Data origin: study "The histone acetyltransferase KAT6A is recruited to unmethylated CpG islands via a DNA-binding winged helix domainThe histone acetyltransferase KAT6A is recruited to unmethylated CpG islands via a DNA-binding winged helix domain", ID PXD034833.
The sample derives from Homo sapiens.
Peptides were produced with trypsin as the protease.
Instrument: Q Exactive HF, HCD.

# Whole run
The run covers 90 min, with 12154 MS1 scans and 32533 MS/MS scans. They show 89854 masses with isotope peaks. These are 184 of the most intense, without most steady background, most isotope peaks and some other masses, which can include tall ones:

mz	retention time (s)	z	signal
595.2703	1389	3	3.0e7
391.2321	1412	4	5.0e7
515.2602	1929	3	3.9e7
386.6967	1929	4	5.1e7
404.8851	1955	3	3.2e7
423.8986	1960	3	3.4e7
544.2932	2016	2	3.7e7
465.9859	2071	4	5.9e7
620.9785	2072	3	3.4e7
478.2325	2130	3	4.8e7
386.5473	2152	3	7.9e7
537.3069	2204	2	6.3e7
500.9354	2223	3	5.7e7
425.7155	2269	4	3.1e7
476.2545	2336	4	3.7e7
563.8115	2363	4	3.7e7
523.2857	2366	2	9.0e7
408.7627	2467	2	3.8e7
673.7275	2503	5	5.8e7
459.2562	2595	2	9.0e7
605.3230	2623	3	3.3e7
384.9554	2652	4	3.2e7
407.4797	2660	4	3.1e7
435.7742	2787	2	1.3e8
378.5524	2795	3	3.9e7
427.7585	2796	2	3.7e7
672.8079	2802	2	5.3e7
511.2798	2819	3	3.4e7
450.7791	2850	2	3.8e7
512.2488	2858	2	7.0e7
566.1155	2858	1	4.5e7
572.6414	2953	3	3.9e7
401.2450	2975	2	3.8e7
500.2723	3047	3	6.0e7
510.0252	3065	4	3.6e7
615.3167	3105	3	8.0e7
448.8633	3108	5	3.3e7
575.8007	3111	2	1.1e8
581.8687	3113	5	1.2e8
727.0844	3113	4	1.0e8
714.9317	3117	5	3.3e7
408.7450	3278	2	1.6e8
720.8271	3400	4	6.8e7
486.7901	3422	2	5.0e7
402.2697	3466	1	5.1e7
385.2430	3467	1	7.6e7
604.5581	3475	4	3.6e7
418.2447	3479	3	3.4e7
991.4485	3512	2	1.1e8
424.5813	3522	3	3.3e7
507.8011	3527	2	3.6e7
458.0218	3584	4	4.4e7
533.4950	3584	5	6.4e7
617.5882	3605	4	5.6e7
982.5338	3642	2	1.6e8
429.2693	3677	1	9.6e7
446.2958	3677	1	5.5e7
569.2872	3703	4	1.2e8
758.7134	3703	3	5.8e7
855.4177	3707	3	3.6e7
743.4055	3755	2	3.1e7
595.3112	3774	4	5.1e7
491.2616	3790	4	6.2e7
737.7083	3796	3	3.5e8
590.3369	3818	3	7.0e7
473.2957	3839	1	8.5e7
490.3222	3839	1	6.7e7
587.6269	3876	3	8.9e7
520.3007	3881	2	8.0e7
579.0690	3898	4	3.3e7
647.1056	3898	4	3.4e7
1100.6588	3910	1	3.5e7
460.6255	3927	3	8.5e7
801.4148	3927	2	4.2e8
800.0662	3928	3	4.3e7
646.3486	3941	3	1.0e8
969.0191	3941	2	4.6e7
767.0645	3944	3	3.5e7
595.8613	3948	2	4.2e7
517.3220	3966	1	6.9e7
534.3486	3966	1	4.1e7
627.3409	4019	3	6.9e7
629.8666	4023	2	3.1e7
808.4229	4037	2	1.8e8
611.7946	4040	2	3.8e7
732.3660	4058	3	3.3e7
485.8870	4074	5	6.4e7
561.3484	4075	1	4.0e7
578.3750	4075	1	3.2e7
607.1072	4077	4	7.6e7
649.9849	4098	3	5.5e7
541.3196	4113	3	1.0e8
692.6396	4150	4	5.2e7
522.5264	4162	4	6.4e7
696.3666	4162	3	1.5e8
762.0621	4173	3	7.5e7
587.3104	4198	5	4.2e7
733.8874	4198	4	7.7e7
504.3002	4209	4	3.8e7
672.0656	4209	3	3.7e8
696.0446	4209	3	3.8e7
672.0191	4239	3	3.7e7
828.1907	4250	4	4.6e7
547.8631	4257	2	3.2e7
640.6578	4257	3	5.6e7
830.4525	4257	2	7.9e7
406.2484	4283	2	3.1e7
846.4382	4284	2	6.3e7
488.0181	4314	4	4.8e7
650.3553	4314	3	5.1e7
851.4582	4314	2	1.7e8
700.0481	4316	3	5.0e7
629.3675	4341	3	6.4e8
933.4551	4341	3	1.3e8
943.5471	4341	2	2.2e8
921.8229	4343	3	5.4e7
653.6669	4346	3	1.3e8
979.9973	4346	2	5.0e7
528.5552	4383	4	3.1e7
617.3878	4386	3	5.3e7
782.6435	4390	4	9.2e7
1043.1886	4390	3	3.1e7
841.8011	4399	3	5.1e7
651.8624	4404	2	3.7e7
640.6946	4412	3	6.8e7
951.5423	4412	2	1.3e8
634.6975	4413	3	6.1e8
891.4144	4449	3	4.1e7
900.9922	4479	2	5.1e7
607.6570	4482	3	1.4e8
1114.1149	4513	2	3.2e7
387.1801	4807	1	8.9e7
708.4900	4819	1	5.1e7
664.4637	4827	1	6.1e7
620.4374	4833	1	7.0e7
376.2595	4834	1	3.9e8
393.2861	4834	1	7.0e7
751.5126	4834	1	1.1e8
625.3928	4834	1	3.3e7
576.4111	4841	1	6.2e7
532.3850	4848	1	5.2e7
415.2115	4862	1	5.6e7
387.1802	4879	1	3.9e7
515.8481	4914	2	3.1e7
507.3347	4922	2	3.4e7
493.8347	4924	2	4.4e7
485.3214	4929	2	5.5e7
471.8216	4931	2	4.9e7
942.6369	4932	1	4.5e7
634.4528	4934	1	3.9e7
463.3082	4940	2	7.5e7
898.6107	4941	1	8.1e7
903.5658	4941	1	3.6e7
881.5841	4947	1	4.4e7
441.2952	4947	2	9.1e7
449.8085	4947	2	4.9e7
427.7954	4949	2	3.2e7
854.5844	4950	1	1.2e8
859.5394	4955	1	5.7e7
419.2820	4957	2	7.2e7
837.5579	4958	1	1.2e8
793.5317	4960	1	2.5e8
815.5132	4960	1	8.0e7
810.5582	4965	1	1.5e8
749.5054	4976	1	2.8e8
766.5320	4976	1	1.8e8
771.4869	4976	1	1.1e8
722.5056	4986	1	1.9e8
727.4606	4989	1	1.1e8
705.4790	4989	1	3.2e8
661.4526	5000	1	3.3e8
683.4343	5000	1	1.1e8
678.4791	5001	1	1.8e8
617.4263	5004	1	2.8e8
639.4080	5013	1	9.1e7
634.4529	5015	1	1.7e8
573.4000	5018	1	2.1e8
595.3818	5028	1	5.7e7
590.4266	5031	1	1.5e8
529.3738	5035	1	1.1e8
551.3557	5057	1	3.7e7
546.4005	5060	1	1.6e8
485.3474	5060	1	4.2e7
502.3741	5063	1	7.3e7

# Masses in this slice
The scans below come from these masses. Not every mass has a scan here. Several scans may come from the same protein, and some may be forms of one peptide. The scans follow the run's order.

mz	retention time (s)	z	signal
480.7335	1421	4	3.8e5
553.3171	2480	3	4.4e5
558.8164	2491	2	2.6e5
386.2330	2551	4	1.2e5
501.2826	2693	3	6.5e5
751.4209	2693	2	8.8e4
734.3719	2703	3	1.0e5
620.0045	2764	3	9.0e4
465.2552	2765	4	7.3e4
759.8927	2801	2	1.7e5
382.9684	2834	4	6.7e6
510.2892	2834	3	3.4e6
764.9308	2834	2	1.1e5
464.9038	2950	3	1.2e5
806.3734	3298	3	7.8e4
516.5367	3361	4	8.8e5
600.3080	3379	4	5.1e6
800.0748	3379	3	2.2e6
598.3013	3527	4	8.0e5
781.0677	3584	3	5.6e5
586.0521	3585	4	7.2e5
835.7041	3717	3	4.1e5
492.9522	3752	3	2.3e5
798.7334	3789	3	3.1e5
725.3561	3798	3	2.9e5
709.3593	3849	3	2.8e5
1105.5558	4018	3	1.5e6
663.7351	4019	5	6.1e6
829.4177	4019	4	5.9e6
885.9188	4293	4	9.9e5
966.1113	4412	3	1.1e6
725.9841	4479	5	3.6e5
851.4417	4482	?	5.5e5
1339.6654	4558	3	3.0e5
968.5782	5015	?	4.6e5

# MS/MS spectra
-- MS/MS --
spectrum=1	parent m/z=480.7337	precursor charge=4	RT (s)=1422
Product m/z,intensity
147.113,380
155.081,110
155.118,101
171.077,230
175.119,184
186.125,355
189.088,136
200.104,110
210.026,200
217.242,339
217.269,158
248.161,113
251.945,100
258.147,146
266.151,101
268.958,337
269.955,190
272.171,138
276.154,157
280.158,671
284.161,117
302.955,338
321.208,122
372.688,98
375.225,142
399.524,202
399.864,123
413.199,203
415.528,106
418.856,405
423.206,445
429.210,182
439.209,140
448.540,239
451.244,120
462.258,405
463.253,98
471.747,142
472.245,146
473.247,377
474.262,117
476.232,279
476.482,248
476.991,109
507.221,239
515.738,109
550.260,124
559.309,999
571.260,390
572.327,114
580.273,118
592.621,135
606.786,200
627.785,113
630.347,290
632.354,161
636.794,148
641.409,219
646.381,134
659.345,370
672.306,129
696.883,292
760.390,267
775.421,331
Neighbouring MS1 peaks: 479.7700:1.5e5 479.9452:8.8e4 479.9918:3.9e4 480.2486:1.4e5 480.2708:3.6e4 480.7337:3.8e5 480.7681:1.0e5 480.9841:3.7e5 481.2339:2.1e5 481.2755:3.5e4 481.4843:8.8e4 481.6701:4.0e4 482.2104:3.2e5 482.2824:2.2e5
Annotation: y1 at 147.113, y2 at 276.154, y3 at 375.225, y4 at 462.258, y5 at 559.309, y5^2 at 280.158, y6 at 630.347, b7^2 at 372.688, b11^2 at 580.273, y2-H2O at 258.147, b10-H2O^2 at 507.221, b13-H2O^2 at 672.306, a2 at 189.088, p-H2O^4 at 476.232, p-NH3^4 at 476.482, int(PSV-H2O) at 266.151, int(PSV) at 284.161
Call: ESGKADRDGDKMAPSVEK (highly likely)

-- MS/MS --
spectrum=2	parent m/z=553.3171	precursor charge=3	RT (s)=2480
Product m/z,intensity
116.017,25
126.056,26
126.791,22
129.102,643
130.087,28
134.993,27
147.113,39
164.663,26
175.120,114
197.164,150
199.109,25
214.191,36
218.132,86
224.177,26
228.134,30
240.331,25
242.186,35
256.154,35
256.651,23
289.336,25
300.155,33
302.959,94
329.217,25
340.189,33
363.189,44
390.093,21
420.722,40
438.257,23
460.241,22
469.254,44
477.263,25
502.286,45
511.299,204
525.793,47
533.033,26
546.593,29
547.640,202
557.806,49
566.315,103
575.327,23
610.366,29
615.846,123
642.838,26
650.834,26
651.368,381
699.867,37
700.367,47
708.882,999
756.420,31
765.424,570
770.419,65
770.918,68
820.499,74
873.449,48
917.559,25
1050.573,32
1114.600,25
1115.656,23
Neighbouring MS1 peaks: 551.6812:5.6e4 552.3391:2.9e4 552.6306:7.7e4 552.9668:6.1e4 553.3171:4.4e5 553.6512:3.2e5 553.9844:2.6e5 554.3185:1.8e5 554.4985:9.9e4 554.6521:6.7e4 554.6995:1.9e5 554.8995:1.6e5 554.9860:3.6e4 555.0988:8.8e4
Annotation: y1 at 175.120, y9^2 at 502.286, y10^2 at 566.315, y11^2 at 615.846, y12^2 at 651.368, y13^2 at 708.882, y14^2 at 765.424, b2 at 242.186, y8-NH3 at 873.449, y10-NH3 at 1114.600, y10-NH3^2 at 557.806, y13-NH3^2 at 700.367, y14-H2O^2 at 756.420, b2-H2O at 224.177, b3-NH3 at 340.189, a2 at 214.191, a3 at 329.217, p-NH3^3 at 547.640, int(VQ) at 228.134, int(IDA) at 300.155
Call: KIDAVQLSNSTVARR (almost certain)

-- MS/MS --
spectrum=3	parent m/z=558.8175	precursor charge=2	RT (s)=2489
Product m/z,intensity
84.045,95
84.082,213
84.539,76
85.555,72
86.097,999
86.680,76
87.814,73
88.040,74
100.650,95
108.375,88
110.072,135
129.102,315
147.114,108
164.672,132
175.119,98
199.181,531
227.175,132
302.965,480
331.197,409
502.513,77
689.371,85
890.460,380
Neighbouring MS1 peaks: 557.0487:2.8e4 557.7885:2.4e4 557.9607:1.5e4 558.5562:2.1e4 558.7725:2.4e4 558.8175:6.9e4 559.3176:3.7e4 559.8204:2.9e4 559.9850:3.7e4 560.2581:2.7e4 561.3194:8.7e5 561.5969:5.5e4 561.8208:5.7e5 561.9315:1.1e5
Annotation: y1 at 147.114, y3 at 331.197, y7 at 689.371, y9 at 890.460, b2 at 227.175, y1-H2O at 129.102, a2 at 199.181, immonium K-NH3 at 84.082, immonium L/I at 86.097
Call: ILSNSSLAPSK (highly likely)

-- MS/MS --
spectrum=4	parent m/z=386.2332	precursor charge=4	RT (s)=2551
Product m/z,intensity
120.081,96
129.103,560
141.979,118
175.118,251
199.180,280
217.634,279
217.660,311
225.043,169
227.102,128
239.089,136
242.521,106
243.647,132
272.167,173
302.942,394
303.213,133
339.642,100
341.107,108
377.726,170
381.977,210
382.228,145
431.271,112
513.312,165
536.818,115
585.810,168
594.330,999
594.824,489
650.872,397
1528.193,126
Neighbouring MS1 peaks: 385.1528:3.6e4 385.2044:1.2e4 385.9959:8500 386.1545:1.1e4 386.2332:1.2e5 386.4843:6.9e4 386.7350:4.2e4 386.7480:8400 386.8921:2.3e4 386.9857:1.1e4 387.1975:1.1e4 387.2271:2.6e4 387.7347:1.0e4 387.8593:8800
Annotation: y1 at 175.118, y2 at 303.213, y3 at 431.271, y9^2 at 536.818, y10^2 at 594.330, y11^2 at 650.872, y10-NH3^2 at 585.810, p-NH3^4 at 381.977, p-NH3^4 M+1 at 382.228
Call: KIIDSVRGELQKR (almost certain)

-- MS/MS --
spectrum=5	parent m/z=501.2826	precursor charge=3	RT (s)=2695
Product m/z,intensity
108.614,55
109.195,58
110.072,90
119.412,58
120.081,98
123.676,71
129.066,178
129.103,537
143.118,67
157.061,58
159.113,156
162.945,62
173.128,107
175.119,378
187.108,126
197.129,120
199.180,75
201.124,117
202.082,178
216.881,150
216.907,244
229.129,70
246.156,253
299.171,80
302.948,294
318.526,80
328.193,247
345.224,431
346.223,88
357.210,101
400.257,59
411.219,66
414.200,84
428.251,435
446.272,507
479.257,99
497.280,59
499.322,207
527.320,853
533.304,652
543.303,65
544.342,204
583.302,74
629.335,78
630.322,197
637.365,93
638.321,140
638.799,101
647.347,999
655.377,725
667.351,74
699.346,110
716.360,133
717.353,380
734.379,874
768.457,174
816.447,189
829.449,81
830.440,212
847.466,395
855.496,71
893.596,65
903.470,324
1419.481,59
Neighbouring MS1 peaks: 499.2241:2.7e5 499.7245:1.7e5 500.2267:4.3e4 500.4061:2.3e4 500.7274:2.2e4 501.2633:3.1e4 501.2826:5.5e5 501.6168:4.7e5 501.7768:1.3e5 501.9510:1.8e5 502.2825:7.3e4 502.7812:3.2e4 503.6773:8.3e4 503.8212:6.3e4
Annotation: y1 at 175.119, y2 at 246.156, y3 at 345.224, y4 at 446.272, y5 at 533.304, y6 at 647.347, y7 at 734.379, y8 at 847.466, b3 at 357.210, b4 at 428.251, b5 at 527.320, b6 at 655.377, b6^2 at 328.193, b7 at 768.457, b8 at 855.496, y2-NH3 at 229.129, y6-H2O at 629.335, y6-NH3 at 630.322, y7-NH3 at 717.353, y8-H2O at 829.449, y8-NH3 at 830.440, y9-H2O^2 at 479.257, b4-NH3 at 411.219, b6-H2O at 637.365, a4 at 400.257, a5 at 499.322, int(LS-CO) at 173.128, int(LS) at 201.124, int(SN) at 202.082, int(AVQ) at 299.171, int(DAVQ) at 414.200
Call: KIDAVQLSNSTVAR (almost certain)

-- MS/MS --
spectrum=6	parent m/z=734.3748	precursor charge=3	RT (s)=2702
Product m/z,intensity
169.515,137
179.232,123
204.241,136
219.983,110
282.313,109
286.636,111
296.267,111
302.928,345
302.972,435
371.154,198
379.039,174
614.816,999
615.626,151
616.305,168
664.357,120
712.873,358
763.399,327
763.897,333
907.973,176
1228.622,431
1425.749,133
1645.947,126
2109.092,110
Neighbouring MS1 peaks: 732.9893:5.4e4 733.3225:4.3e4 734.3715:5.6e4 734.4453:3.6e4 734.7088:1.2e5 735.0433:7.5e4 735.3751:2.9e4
Annotation: y12 at 1228.622, y12^2 at 614.816, y14^2 at 712.873, y15^2 at 763.399, b4-H2O at 371.154, y15^2 M+1 at 763.897
Call: ADTTSTVTPVPGQEKGSALEGR (about even)

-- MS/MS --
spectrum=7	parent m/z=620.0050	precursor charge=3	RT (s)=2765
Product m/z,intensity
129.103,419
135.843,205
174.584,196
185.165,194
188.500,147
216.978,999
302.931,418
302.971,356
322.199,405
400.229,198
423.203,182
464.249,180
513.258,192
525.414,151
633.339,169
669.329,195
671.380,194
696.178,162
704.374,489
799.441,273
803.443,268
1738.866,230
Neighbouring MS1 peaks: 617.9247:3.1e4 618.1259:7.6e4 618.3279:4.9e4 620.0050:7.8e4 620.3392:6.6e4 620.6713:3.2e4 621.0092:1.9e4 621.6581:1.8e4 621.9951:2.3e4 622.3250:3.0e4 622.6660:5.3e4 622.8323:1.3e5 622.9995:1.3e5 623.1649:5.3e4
Annotation: y5 at 633.339, y6 at 704.374, y7 at 803.443, b3 at 400.229, b6 at 671.380, b7 at 799.441, b8^2 at 464.249, y1-H2O at 129.103
Call: RKDSAIQQQVANLQMK (highly likely)

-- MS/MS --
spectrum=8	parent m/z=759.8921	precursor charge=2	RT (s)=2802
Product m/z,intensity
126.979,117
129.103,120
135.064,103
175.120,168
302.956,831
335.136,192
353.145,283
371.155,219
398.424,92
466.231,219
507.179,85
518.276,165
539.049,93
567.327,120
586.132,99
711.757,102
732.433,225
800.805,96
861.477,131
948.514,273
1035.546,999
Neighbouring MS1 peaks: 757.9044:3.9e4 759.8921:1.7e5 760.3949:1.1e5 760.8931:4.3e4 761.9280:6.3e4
Annotation: y1 at 175.120, y6 at 732.433, y7 at 861.477, y8 at 948.514, y9 at 1035.546, y9^2 at 518.276, b4 at 371.155, b4-H2O at 353.145, b5-H2O at 466.231
Call: (-17.03)-QATSISSETKNTLR (highly likely)

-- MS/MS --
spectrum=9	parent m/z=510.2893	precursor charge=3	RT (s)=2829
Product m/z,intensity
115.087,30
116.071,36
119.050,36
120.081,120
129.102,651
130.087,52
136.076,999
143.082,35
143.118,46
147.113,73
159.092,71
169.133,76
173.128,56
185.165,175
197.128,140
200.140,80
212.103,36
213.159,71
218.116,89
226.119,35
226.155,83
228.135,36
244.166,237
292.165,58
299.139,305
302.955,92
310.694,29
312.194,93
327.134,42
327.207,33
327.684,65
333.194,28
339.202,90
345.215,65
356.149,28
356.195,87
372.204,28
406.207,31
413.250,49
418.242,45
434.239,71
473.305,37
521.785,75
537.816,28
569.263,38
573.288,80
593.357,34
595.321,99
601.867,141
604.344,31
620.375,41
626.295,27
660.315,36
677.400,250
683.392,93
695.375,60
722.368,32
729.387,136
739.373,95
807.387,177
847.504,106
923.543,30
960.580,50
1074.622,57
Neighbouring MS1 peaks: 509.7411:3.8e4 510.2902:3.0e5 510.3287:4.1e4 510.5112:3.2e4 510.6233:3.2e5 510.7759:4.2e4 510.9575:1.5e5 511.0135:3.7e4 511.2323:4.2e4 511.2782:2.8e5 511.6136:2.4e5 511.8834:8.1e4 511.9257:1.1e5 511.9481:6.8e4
Annotation: y1 at 147.113, y2 at 244.166, y3 at 345.215, y4 at 473.305, y5 at 620.375, y5^2 at 310.694, y6 at 677.400, y6^2 at 339.202, y8 at 847.504, y9 at 960.580, y10 at 1074.622, y10^2 at 537.816, y11^2 at 601.867, y12^2 at 683.392, b2 at 327.134, b4 at 569.263, b6 at 739.373, y1-H2O at 129.102, y1-NH3 at 130.087, y2-H2O at 226.155, y3-H2O at 327.207, y11-NH3^2 at 593.357, a2 at 299.139, int(NI-CO) at 200.140, int(NI) at 228.135, int(YK) at 292.165, int(GFK) at 333.194, int(YKN) at 406.207, int(KNIG) at 413.250, int(GFKT) at 434.239, immonium F at 120.081, immonium Y at 136.076
Call: YYKNIGLGFKTPK (almost certain)

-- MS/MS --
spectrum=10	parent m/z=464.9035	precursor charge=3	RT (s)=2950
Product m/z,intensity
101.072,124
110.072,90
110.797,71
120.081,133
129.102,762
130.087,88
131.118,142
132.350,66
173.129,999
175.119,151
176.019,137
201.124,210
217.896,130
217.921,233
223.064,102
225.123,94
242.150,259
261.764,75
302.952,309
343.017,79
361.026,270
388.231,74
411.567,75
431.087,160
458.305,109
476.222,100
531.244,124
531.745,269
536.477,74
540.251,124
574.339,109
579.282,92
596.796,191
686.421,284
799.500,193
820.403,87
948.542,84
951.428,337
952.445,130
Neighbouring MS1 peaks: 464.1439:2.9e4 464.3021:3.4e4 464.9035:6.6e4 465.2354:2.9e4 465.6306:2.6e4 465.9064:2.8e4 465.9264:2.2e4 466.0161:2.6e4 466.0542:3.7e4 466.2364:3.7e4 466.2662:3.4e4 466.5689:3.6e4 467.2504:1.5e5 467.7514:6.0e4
Annotation: y1 at 175.119, y6 at 820.403, y7 at 951.428, y7^2 at 476.222, y8^2 at 540.251, y9^2 at 596.796, b2 at 201.124, y8-H2O^2 at 531.244, y8-NH3^2 at 531.745, a2 at 173.129, immonium Q at 101.072
Call: TVLQMDELKC(+57.02)R (almost certain)

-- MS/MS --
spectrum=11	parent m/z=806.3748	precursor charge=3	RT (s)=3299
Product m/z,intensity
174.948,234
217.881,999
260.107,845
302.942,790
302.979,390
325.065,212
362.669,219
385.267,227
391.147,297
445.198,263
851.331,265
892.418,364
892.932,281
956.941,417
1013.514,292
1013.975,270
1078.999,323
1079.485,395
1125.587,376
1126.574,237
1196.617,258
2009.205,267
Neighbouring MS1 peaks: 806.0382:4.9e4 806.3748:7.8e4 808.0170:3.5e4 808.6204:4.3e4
Annotation: y9 at 1125.587, y10 at 1196.617, y15^2 at 892.418, y16^2 at 956.941, y18^2 at 1078.999, b2 at 260.107, b3 at 391.147
Call: MQMLEDEDDLAYAETEKKTR via the M+1 peak (highly likely)

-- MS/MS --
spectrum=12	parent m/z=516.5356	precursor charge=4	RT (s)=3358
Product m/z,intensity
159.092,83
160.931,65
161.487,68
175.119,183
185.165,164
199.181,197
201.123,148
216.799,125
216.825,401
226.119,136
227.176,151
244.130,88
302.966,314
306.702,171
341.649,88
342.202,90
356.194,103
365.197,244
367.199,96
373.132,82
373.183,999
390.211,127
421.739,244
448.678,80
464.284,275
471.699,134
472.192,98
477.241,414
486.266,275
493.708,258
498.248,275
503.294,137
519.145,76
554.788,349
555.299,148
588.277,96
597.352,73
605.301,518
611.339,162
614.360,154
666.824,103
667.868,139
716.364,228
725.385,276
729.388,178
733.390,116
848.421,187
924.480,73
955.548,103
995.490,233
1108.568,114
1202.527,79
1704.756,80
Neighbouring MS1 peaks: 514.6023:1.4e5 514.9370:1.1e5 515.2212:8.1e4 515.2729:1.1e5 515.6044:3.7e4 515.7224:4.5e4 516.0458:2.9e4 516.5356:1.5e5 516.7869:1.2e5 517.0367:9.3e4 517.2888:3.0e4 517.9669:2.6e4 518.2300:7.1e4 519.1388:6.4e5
Annotation: y1 at 175.119, y3 at 390.211, y4 at 477.241, y5 at 605.301, y6 at 733.390, y6^2 at 367.199, y7 at 848.421, y8 at 995.490, y8^2 at 498.248, y9 at 1108.568, y9^2 at 554.788, y10^2 at 611.339, y11^2 at 667.868, y12^2 at 725.385, b3 at 373.183, b4 at 486.266, b5 at 614.360, b6 at 729.388, b6^2 at 365.197, b7^2 at 421.739, b8 at 955.548, y5-NH3 at 588.277, y6-NH3 at 716.364, b6-H2O^2 at 356.194, int(LI-CO) at 199.181, int(LI) at 227.176, int(KD) at 244.130, int(DLI) at 342.202
Call: RTDLKDLIIFDKQSSQR (almost certain)

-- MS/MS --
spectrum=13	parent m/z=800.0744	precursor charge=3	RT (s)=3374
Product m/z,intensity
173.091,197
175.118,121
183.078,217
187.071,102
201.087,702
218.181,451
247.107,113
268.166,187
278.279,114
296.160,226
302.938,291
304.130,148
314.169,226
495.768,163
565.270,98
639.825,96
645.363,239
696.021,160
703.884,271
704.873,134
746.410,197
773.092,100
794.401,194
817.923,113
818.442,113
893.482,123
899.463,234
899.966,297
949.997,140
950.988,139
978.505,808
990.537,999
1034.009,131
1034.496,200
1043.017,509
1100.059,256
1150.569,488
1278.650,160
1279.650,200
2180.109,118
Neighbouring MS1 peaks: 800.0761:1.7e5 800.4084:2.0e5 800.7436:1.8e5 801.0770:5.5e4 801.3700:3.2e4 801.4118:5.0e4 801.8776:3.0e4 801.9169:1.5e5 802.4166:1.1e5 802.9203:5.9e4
Annotation: y1 at 175.118, y6 at 645.363, y7 at 746.410, y8 at 893.482, y9 at 990.537, y9^2 at 495.768, y10 at 1150.569, y11 at 1278.650, y11^2 at 639.825, y12^2 at 703.884, y14^2 at 817.923, y15^2 at 899.463, y16^2 at 949.997, y17^2 at 978.505, y18^2 at 1043.017, b2 at 201.087, b3 at 314.169, y18-H2O^2 at 1034.009, y18-NH3^2 at 1034.496, y19-H2O at 2180.109, b2-H2O at 183.078, b3-H2O at 296.160, a2 at 173.091, p-NH3^3 at 794.401, int(EG) at 187.071, y15^2 M+1 at 899.966, y11 M+1 at 1279.650
Call: EAIEGTYIDKKC(+57.02)PFTGNVSIR (almost certain)

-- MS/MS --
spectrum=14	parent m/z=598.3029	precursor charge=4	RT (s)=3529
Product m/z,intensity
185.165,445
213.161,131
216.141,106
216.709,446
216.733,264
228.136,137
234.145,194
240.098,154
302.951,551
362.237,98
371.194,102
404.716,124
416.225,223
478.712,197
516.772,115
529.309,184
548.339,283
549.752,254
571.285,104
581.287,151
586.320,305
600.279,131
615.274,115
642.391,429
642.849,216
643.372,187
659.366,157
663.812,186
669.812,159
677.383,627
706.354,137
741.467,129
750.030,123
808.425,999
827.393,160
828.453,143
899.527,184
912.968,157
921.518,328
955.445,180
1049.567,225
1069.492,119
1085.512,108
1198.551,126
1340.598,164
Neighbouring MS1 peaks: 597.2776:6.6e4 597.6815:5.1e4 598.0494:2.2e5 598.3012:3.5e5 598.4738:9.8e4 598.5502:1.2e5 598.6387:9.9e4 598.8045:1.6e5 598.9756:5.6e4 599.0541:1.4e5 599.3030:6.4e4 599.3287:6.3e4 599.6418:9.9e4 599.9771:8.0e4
Annotation: y2 at 234.145, y3 at 362.237, y5 at 548.339, y6 at 677.383, y7 at 808.425, y7^2 at 404.716, y8 at 921.518, y9 at 1049.567, b10^2 at 549.752, b12 at 1340.598, y6-H2O at 659.366, y9-NH3^2 at 516.772, y10-NH3^2 at 581.287, b3-NH3 at 240.098, int(LEQ) at 371.194
Call: AANQEQRANDLEQIMESVKSK via the M+1 peak (highly likely)

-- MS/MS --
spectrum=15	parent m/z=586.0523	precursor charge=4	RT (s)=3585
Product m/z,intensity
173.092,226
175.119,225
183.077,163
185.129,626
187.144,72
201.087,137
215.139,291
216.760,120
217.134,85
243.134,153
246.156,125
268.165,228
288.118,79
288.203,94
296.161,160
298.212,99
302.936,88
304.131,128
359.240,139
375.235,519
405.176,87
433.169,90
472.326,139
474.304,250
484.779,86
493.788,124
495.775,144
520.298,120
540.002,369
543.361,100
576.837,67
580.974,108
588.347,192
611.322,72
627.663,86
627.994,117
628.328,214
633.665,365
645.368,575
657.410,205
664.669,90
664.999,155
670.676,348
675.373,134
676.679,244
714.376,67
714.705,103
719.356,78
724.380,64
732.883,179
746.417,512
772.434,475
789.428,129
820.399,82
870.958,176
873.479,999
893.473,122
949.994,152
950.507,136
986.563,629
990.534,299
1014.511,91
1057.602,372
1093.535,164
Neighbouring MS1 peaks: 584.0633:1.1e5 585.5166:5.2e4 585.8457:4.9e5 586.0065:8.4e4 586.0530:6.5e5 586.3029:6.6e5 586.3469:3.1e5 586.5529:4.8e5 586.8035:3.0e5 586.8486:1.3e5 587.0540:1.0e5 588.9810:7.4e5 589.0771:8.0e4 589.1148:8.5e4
Relative to scan 13, this peptide measures about 57.02 Da lighter. The peaks in common include scan 13's b2, y1, y6, y7, y9 and y9^2. Shifted by that mass, divided by the ion's charge: scan 13's y10 to 1093.535, y11^2 to 611.322, y12^2 to 675.373, y14^2 to 789.428, y15^2 to 870.958.
Annotation: y1 at 175.119, y2 at 288.203, y3 at 375.235, y4 at 474.304, y5 at 588.347, y6 at 645.368, y7 at 746.417, y9 at 990.534, y9^2 at 495.775, y10 at 1093.535, y11^2 at 611.322, y12^2 at 675.373, y13^2 at 732.883, y14^2 at 789.428, y15^2 at 870.958, y15^3 at 580.974, y17^2 at 949.994, y17^3 at 633.665, y18^2 at 1014.511, y18^3 at 676.679, y19^3 at 714.376, b2 at 201.087, y13-NH3^2 at 724.380, b2-H2O at 183.077, b3-H2O at 296.161, a2 at 173.092, int(AI) at 185.129, int(IE-CO) at 215.139, int(IE) at 243.134, int(EGT) at 288.118, y19^3 M+1 at 714.705
Call: EAIEGTYIDKKCPFTGNVSIR (almost certain)

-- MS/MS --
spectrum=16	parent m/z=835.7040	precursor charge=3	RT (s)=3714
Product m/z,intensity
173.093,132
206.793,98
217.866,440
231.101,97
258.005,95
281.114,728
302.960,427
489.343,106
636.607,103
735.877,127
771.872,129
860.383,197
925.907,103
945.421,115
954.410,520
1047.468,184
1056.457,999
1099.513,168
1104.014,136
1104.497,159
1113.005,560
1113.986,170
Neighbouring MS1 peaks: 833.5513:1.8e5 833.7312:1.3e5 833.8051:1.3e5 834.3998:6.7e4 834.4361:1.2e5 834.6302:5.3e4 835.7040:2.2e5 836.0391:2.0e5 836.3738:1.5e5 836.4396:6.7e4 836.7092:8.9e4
Annotation: y2 at 281.114, b15^2 at 860.383, b16^2 at 925.907, b17^2 at 954.410, b19^2 at 1056.457, b20^2 at 1113.005, b17-H2O^2 at 945.421, b19-H2O^2 at 1047.468, b20-NH3^2 at 1104.497
Call: KVEAKKEESEESDDDMGFGLFD (about even)

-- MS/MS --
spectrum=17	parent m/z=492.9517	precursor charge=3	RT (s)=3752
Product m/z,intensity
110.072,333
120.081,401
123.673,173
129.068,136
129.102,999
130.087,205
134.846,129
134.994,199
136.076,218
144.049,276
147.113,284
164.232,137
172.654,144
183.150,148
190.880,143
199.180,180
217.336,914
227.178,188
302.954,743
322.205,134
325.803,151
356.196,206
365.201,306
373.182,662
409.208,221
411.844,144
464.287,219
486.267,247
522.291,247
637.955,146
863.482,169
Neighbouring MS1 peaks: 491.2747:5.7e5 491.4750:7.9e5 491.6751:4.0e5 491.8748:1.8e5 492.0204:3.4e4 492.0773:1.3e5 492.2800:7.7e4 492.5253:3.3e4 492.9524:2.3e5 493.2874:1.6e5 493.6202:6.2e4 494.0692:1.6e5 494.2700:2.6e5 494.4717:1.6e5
Against scan 12, this peptide measures about 586.28 Da lighter. Shared peaks include that scan's b3, b4 and b6^2. Moved by the same mass: that scan's y6 to 147.113 (y1 here), y8 to 409.208 (y3 here), y9 to 522.291 (y4 here).
Annotation: y1 at 147.113, y3 at 409.208, y4 at 522.291, y7 at 863.482, b3 at 373.182, b4 at 486.267, b6^2 at 365.201, y1-H2O at 129.102, y1-NH3 at 130.087, b6-H2O^2 at 356.196, immonium F at 120.081
Call: RTDLKDLIIFDK (almost certain)

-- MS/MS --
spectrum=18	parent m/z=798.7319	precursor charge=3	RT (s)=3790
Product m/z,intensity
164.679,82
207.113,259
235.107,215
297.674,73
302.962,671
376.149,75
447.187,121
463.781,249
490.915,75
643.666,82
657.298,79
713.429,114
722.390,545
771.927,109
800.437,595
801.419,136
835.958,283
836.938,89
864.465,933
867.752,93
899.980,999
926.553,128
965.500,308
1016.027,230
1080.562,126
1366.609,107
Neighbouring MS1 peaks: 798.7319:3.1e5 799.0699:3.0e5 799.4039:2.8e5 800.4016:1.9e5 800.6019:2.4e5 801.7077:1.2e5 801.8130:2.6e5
Annotation: y7 at 713.429, y9 at 926.553, y9^2 at 463.781, y14^2 at 722.390, y15^2 at 771.927, y16^2 at 800.437, y17^2 at 835.958, y18^2 at 864.465, y19^2 at 899.980, y20^2 at 965.500, y21^2 at 1016.027, y22^2 at 1080.562, b2 at 235.107, b4-H2O at 447.187, a2 at 207.113
Call: AYETMAGAGVPFSAN(+0.98)GRPLASGIR (highly likely)

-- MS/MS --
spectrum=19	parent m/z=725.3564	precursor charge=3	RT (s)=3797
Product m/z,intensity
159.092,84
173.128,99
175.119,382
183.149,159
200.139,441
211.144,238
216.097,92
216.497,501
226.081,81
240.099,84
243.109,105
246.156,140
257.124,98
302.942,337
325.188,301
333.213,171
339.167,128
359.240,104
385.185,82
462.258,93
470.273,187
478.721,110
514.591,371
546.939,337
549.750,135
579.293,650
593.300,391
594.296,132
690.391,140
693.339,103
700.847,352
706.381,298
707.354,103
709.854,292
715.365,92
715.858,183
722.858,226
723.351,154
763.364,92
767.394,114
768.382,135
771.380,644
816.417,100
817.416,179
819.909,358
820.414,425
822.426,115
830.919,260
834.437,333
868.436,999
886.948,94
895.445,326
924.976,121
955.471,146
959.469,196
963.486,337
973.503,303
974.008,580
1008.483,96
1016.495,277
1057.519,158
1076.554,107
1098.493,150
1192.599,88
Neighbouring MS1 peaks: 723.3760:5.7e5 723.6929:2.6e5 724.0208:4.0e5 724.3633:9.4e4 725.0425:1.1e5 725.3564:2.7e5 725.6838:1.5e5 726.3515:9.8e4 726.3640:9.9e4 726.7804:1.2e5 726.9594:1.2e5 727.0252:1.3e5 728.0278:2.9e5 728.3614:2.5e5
Annotation: y3 at 333.213, y4 at 462.258, y5 at 593.300, y6 at 706.381, y7 at 834.437, y8 at 963.486, y9 at 1076.554, y14^2 at 830.919, y15^2 at 895.445, y16^2 at 959.469, y17^2 at 1016.495, b3 at 257.124, b4 at 385.185, b10 at 1098.493, b10^2 at 549.750, y7-H2O at 816.417, y7-NH3 at 817.416, b3-NH3 at 240.099
Call: AANQEQRANDLEQIMESVK (almost certain)

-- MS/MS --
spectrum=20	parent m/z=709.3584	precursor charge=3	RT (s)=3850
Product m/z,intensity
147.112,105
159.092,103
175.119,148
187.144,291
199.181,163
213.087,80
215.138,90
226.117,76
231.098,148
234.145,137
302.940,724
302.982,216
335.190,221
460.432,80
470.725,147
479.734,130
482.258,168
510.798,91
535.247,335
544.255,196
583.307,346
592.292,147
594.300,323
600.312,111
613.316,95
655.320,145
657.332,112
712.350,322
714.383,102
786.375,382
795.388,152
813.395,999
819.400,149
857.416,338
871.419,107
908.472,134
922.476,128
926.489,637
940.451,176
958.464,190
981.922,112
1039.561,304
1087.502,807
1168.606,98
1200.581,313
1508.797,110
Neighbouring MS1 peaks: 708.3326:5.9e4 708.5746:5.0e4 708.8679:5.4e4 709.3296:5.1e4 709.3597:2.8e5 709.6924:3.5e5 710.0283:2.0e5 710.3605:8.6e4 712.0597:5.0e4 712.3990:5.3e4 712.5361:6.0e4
Annotation: y1 at 147.112, y2 at 234.145, y3 at 335.190, y4 at 482.258, y5 at 583.307, y6 at 712.350, y7 at 813.395, y8 at 926.489, y9 at 1039.561, y10 at 1168.606, b5 at 600.312, b6 at 657.332, b7 at 786.375, b8 at 857.416, b9 at 958.464, b9^2 at 479.734, b10 at 1087.502, b10^2 at 544.255, b11 at 1200.581, y3-H2O^2 at 159.092, y7-H2O at 795.388, y8-H2O at 908.472, y15-H2O^2 at 819.400, b9-H2O at 940.451, b9-H2O^2 at 470.725, b10-H2O^2 at 535.247, b11-NH3^2 at 592.292, int(IT-CO) at 187.144, int(TE-H2O) at 213.087, int(IT) at 215.138, int(TE) at 231.098
Call: LRNSEGEATELITETFTSK (almost certain)

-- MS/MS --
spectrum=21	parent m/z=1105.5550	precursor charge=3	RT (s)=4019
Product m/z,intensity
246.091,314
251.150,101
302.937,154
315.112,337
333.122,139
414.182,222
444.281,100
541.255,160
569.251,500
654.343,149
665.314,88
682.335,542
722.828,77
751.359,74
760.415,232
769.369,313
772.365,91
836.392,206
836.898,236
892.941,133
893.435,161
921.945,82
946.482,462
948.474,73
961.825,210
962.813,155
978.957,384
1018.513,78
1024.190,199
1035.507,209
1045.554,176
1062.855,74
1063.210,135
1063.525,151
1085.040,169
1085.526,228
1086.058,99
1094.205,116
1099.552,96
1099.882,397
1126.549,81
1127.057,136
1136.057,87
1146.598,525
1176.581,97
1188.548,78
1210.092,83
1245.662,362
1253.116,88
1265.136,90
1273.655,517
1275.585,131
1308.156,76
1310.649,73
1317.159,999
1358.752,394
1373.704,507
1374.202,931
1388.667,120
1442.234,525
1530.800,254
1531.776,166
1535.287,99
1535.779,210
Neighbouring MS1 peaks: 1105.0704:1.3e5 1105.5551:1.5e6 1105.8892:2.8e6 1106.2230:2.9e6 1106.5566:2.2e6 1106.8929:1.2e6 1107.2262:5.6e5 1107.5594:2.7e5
Annotation: y4 at 444.281, y6 at 760.415, y8 at 946.482, y9 at 1045.554, y10 at 1146.598, y11 at 1245.662, y12 at 1358.752, y14 at 1530.800, y22^2 at 1273.655, y23^2 at 1317.159, y24^2 at 1373.704, y25^2 at 1442.234, y27^2 at 1535.287, b2 at 246.091, b3 at 333.122, b5 at 569.251, b6 at 682.335, b7 at 769.369, b11^2 at 665.314, b12^2 at 722.828, b13^2 at 772.365, b14^2 at 836.392, b15^2 at 892.941, b17^2 at 978.957, b18^2 at 1035.507, b19^2 at 1085.040, y22-NH3^2 at 1265.136, y23-H2O^2 at 1308.156, b3-H2O at 315.112, b4-H2O at 414.182, b7-H2O at 751.359, b20-H2O^2 at 1126.549, b20-NH3^2 at 1127.057, b21-NH3^2 at 1176.581, a5 at 541.255, a6 at 654.343, p-H2O^3 at 1099.552, p-NH3^3 at 1099.882, int(HL) at 251.150, b14^2 M+1 at 836.898, b15^2 M+1 at 893.435, y24^2 M+1 at 1374.202, y27^2 M+1 at 1535.779
Call: NMSVHLSPC(+57.02)FRDVQIGDIVTVGEC(+57.02)RPLSK (almost certain)

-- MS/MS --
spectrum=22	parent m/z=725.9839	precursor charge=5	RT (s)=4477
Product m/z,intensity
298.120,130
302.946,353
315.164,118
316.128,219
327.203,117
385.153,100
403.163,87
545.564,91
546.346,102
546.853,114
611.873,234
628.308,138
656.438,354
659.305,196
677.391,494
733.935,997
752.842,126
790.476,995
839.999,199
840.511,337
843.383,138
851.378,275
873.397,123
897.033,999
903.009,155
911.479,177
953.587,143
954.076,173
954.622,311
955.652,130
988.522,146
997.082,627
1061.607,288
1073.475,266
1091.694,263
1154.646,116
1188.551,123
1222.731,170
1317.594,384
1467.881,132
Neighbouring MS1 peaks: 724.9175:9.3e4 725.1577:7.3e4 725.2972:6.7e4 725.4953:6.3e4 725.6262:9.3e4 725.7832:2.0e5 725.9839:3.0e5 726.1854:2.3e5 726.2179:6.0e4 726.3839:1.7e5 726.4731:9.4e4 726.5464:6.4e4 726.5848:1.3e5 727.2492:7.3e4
Annotation: y6 at 656.438, y9 at 954.622, y10 at 1091.694, y10^2 at 546.346, y11 at 1222.731, y11^2 at 611.873, y12^2 at 677.391, y13^2 at 733.935, y14^2 at 790.476, y15^2 at 839.999, y16^2 at 897.033, y17^2 at 953.587, y18^2 at 997.082, y19^2 at 1061.607, y20^2 at 1154.646, b10 at 1188.551, b11 at 1317.594, b11^2 at 659.305, b14-H2O^2 at 851.378, int(EW-H2O) at 298.120, int(SIN) at 315.164, int(EW) at 316.128, int(INV) at 327.203, int(WES-H2O) at 385.153, int(WES) at 403.163
Call: LMTEKQQEEAEWESINVLLMMHGLKPLSLVK via the M+1 peak (highly likely)

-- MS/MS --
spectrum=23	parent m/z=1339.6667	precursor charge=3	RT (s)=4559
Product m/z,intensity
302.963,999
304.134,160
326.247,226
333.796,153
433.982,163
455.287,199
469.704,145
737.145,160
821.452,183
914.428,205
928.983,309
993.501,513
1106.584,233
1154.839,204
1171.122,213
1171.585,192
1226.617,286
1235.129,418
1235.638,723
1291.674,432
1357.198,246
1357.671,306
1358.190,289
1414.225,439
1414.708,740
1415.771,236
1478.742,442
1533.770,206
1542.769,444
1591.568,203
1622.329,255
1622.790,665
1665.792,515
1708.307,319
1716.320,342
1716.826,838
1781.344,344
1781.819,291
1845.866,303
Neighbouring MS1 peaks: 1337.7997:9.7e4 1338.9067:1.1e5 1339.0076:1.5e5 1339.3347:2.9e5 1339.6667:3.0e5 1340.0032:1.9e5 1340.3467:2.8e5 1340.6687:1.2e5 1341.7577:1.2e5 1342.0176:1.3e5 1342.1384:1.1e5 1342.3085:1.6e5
Annotation: y15^2 at 928.983, y16^2 at 993.501, y18^2 at 1106.584, y20^2 at 1235.129, y21^2 at 1291.674, y22^2 at 1357.198, y23^2 at 1414.708, y24^2 at 1478.742, y25^2 at 1542.769, y26^2 at 1622.790, y28^2 at 1716.826, y29^2 at 1781.344, y30^2 at 1845.866, b3 at 326.247, b4 at 455.287, y20-NH3^2 at 1226.617, y25-H2O^2 at 1533.770, y28-NH3^2 at 1708.307, b8-H2O at 914.428, y20^2 M+1 at 1235.638
Call: LLVEETSC(+57.02)QQN(+0.98)MIQELIETNQQLRNELQLEQSR via the M+1 peak (more likely than not); else LLVEETSC(+57.02)QQ(+0.98)NMIQELIETNQQLRNELQLEQSR via the M+1 peak (less likely)

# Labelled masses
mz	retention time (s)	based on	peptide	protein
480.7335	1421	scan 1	ESGKADRDGDKMAPSVEK	DYNC1H1
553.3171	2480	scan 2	KIDAVQLSNSTVARR	ZBED5
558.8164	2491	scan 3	ILSNSSLAPSK	ZBED5
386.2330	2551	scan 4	KIIDSVRGELQKR	DYNC1H1
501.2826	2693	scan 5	KIDAVQLSNSTVAR	ZBED5
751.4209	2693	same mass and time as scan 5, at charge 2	KIDAVQLSNSTVAR	ZBED5
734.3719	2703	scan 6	ADTTSTVTPVPGQEKGSALEGR (uncertain)	EHMT1, if the peptide is right
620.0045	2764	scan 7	RKDSAIQQQVANLQMK	DYNC1H1
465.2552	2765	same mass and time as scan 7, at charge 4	RKDSAIQQQVANLQMK	DYNC1H1
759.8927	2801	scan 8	(-17.03)-QATSISSETKNTLR	MSH6
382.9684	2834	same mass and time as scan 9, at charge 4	YYKNIGLGFKTPK	RPS11
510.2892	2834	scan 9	YYKNIGLGFKTPK	RPS11
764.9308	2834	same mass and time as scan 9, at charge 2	YYKNIGLGFKTPK	RPS11
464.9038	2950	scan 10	TVLQMDELKC(+57.02)R	MTREX
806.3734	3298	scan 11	MQMLEDEDDLAYAETEKKTR via the M+1 peak	DYNC1H1
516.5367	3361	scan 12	RTDLKDLIIFDKQSSQR	CEP70
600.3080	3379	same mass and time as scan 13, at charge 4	EAIEGTYIDKKC(+57.02)PFTGNVSIR	RPS11
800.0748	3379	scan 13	EAIEGTYIDKKC(+57.02)PFTGNVSIR	RPS11
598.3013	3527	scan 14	AANQEQRANDLEQIMESVKSK via the M+1 peak	CEP70
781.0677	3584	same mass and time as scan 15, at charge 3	EAIEGTYIDKKCPFTGNVSIR	RPS11
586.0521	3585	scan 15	EAIEGTYIDKKCPFTGNVSIR	RPS11
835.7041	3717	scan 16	KVEAKKEESEESDDDMGFGLFD (uncertain)	RPLP1, if the peptide is right
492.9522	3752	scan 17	RTDLKDLIIFDK	CEP70
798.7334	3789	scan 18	AYETMAGAGVPFSAN(+0.98)GRPLASGIR	MTA2
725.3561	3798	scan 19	AANQEQRANDLEQIMESVK	CEP70
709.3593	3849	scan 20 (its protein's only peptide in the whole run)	LRNSEGEATELITETFTSK	ERCC3 (rests on one peptide)
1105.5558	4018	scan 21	NMSVHLSPC(+57.02)FRDVQIGDIVTVGEC(+57.02)RPLSK	RPS11
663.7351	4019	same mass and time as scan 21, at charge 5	NMSVHLSPC(+57.02)FRDVQIGDIVTVGEC(+57.02)RPLSK	RPS11
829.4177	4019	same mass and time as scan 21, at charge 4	NMSVHLSPC(+57.02)FRDVQIGDIVTVGEC(+57.02)RPLSK	RPS11
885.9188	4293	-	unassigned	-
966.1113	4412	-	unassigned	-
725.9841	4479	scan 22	LMTEKQQEEAEWESINVLLMMHGLKPLSLVK via the M+1 peak	CEP70
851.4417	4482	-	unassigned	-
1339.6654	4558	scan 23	LLVEETSC(+57.02)QQN(+0.98)MIQELIETNQQLRNELQLEQSR via the M+1 peak (uncertain)	CEP70
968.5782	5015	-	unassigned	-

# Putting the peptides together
- Scans 1, 4, 7 and 11: 4 peptides of Cytoplasmic dynein 1 heavy chain 1 (DYNC1H1, Q14204). These scans cover residues 167-184, 1227-1242, 2286-2298 and 4346-4365 of its 4646 residues.
- Scans 2, 3 and 5: 3 peptides of Zinc finger BED domain-containing protein 5 (ZBED5, Q49AG3). These scans cover residues 138-148 and 237-251 of its 693 residues.
- Scans 9, 13, 15 and 21: 3 peptides of Small ribosomal subunit protein uS17 (RPS11, P62280). These scans cover residues 36-69 and 108-136 of its 158 residues.
- Scans 12, 14, 17, 19, 22 and 23: 6 peptides of Centrosomal protein of 70 kDa (CEP70, Q8NHQ1). These scans cover residues 18-65 and 72-125 of its 597 residues.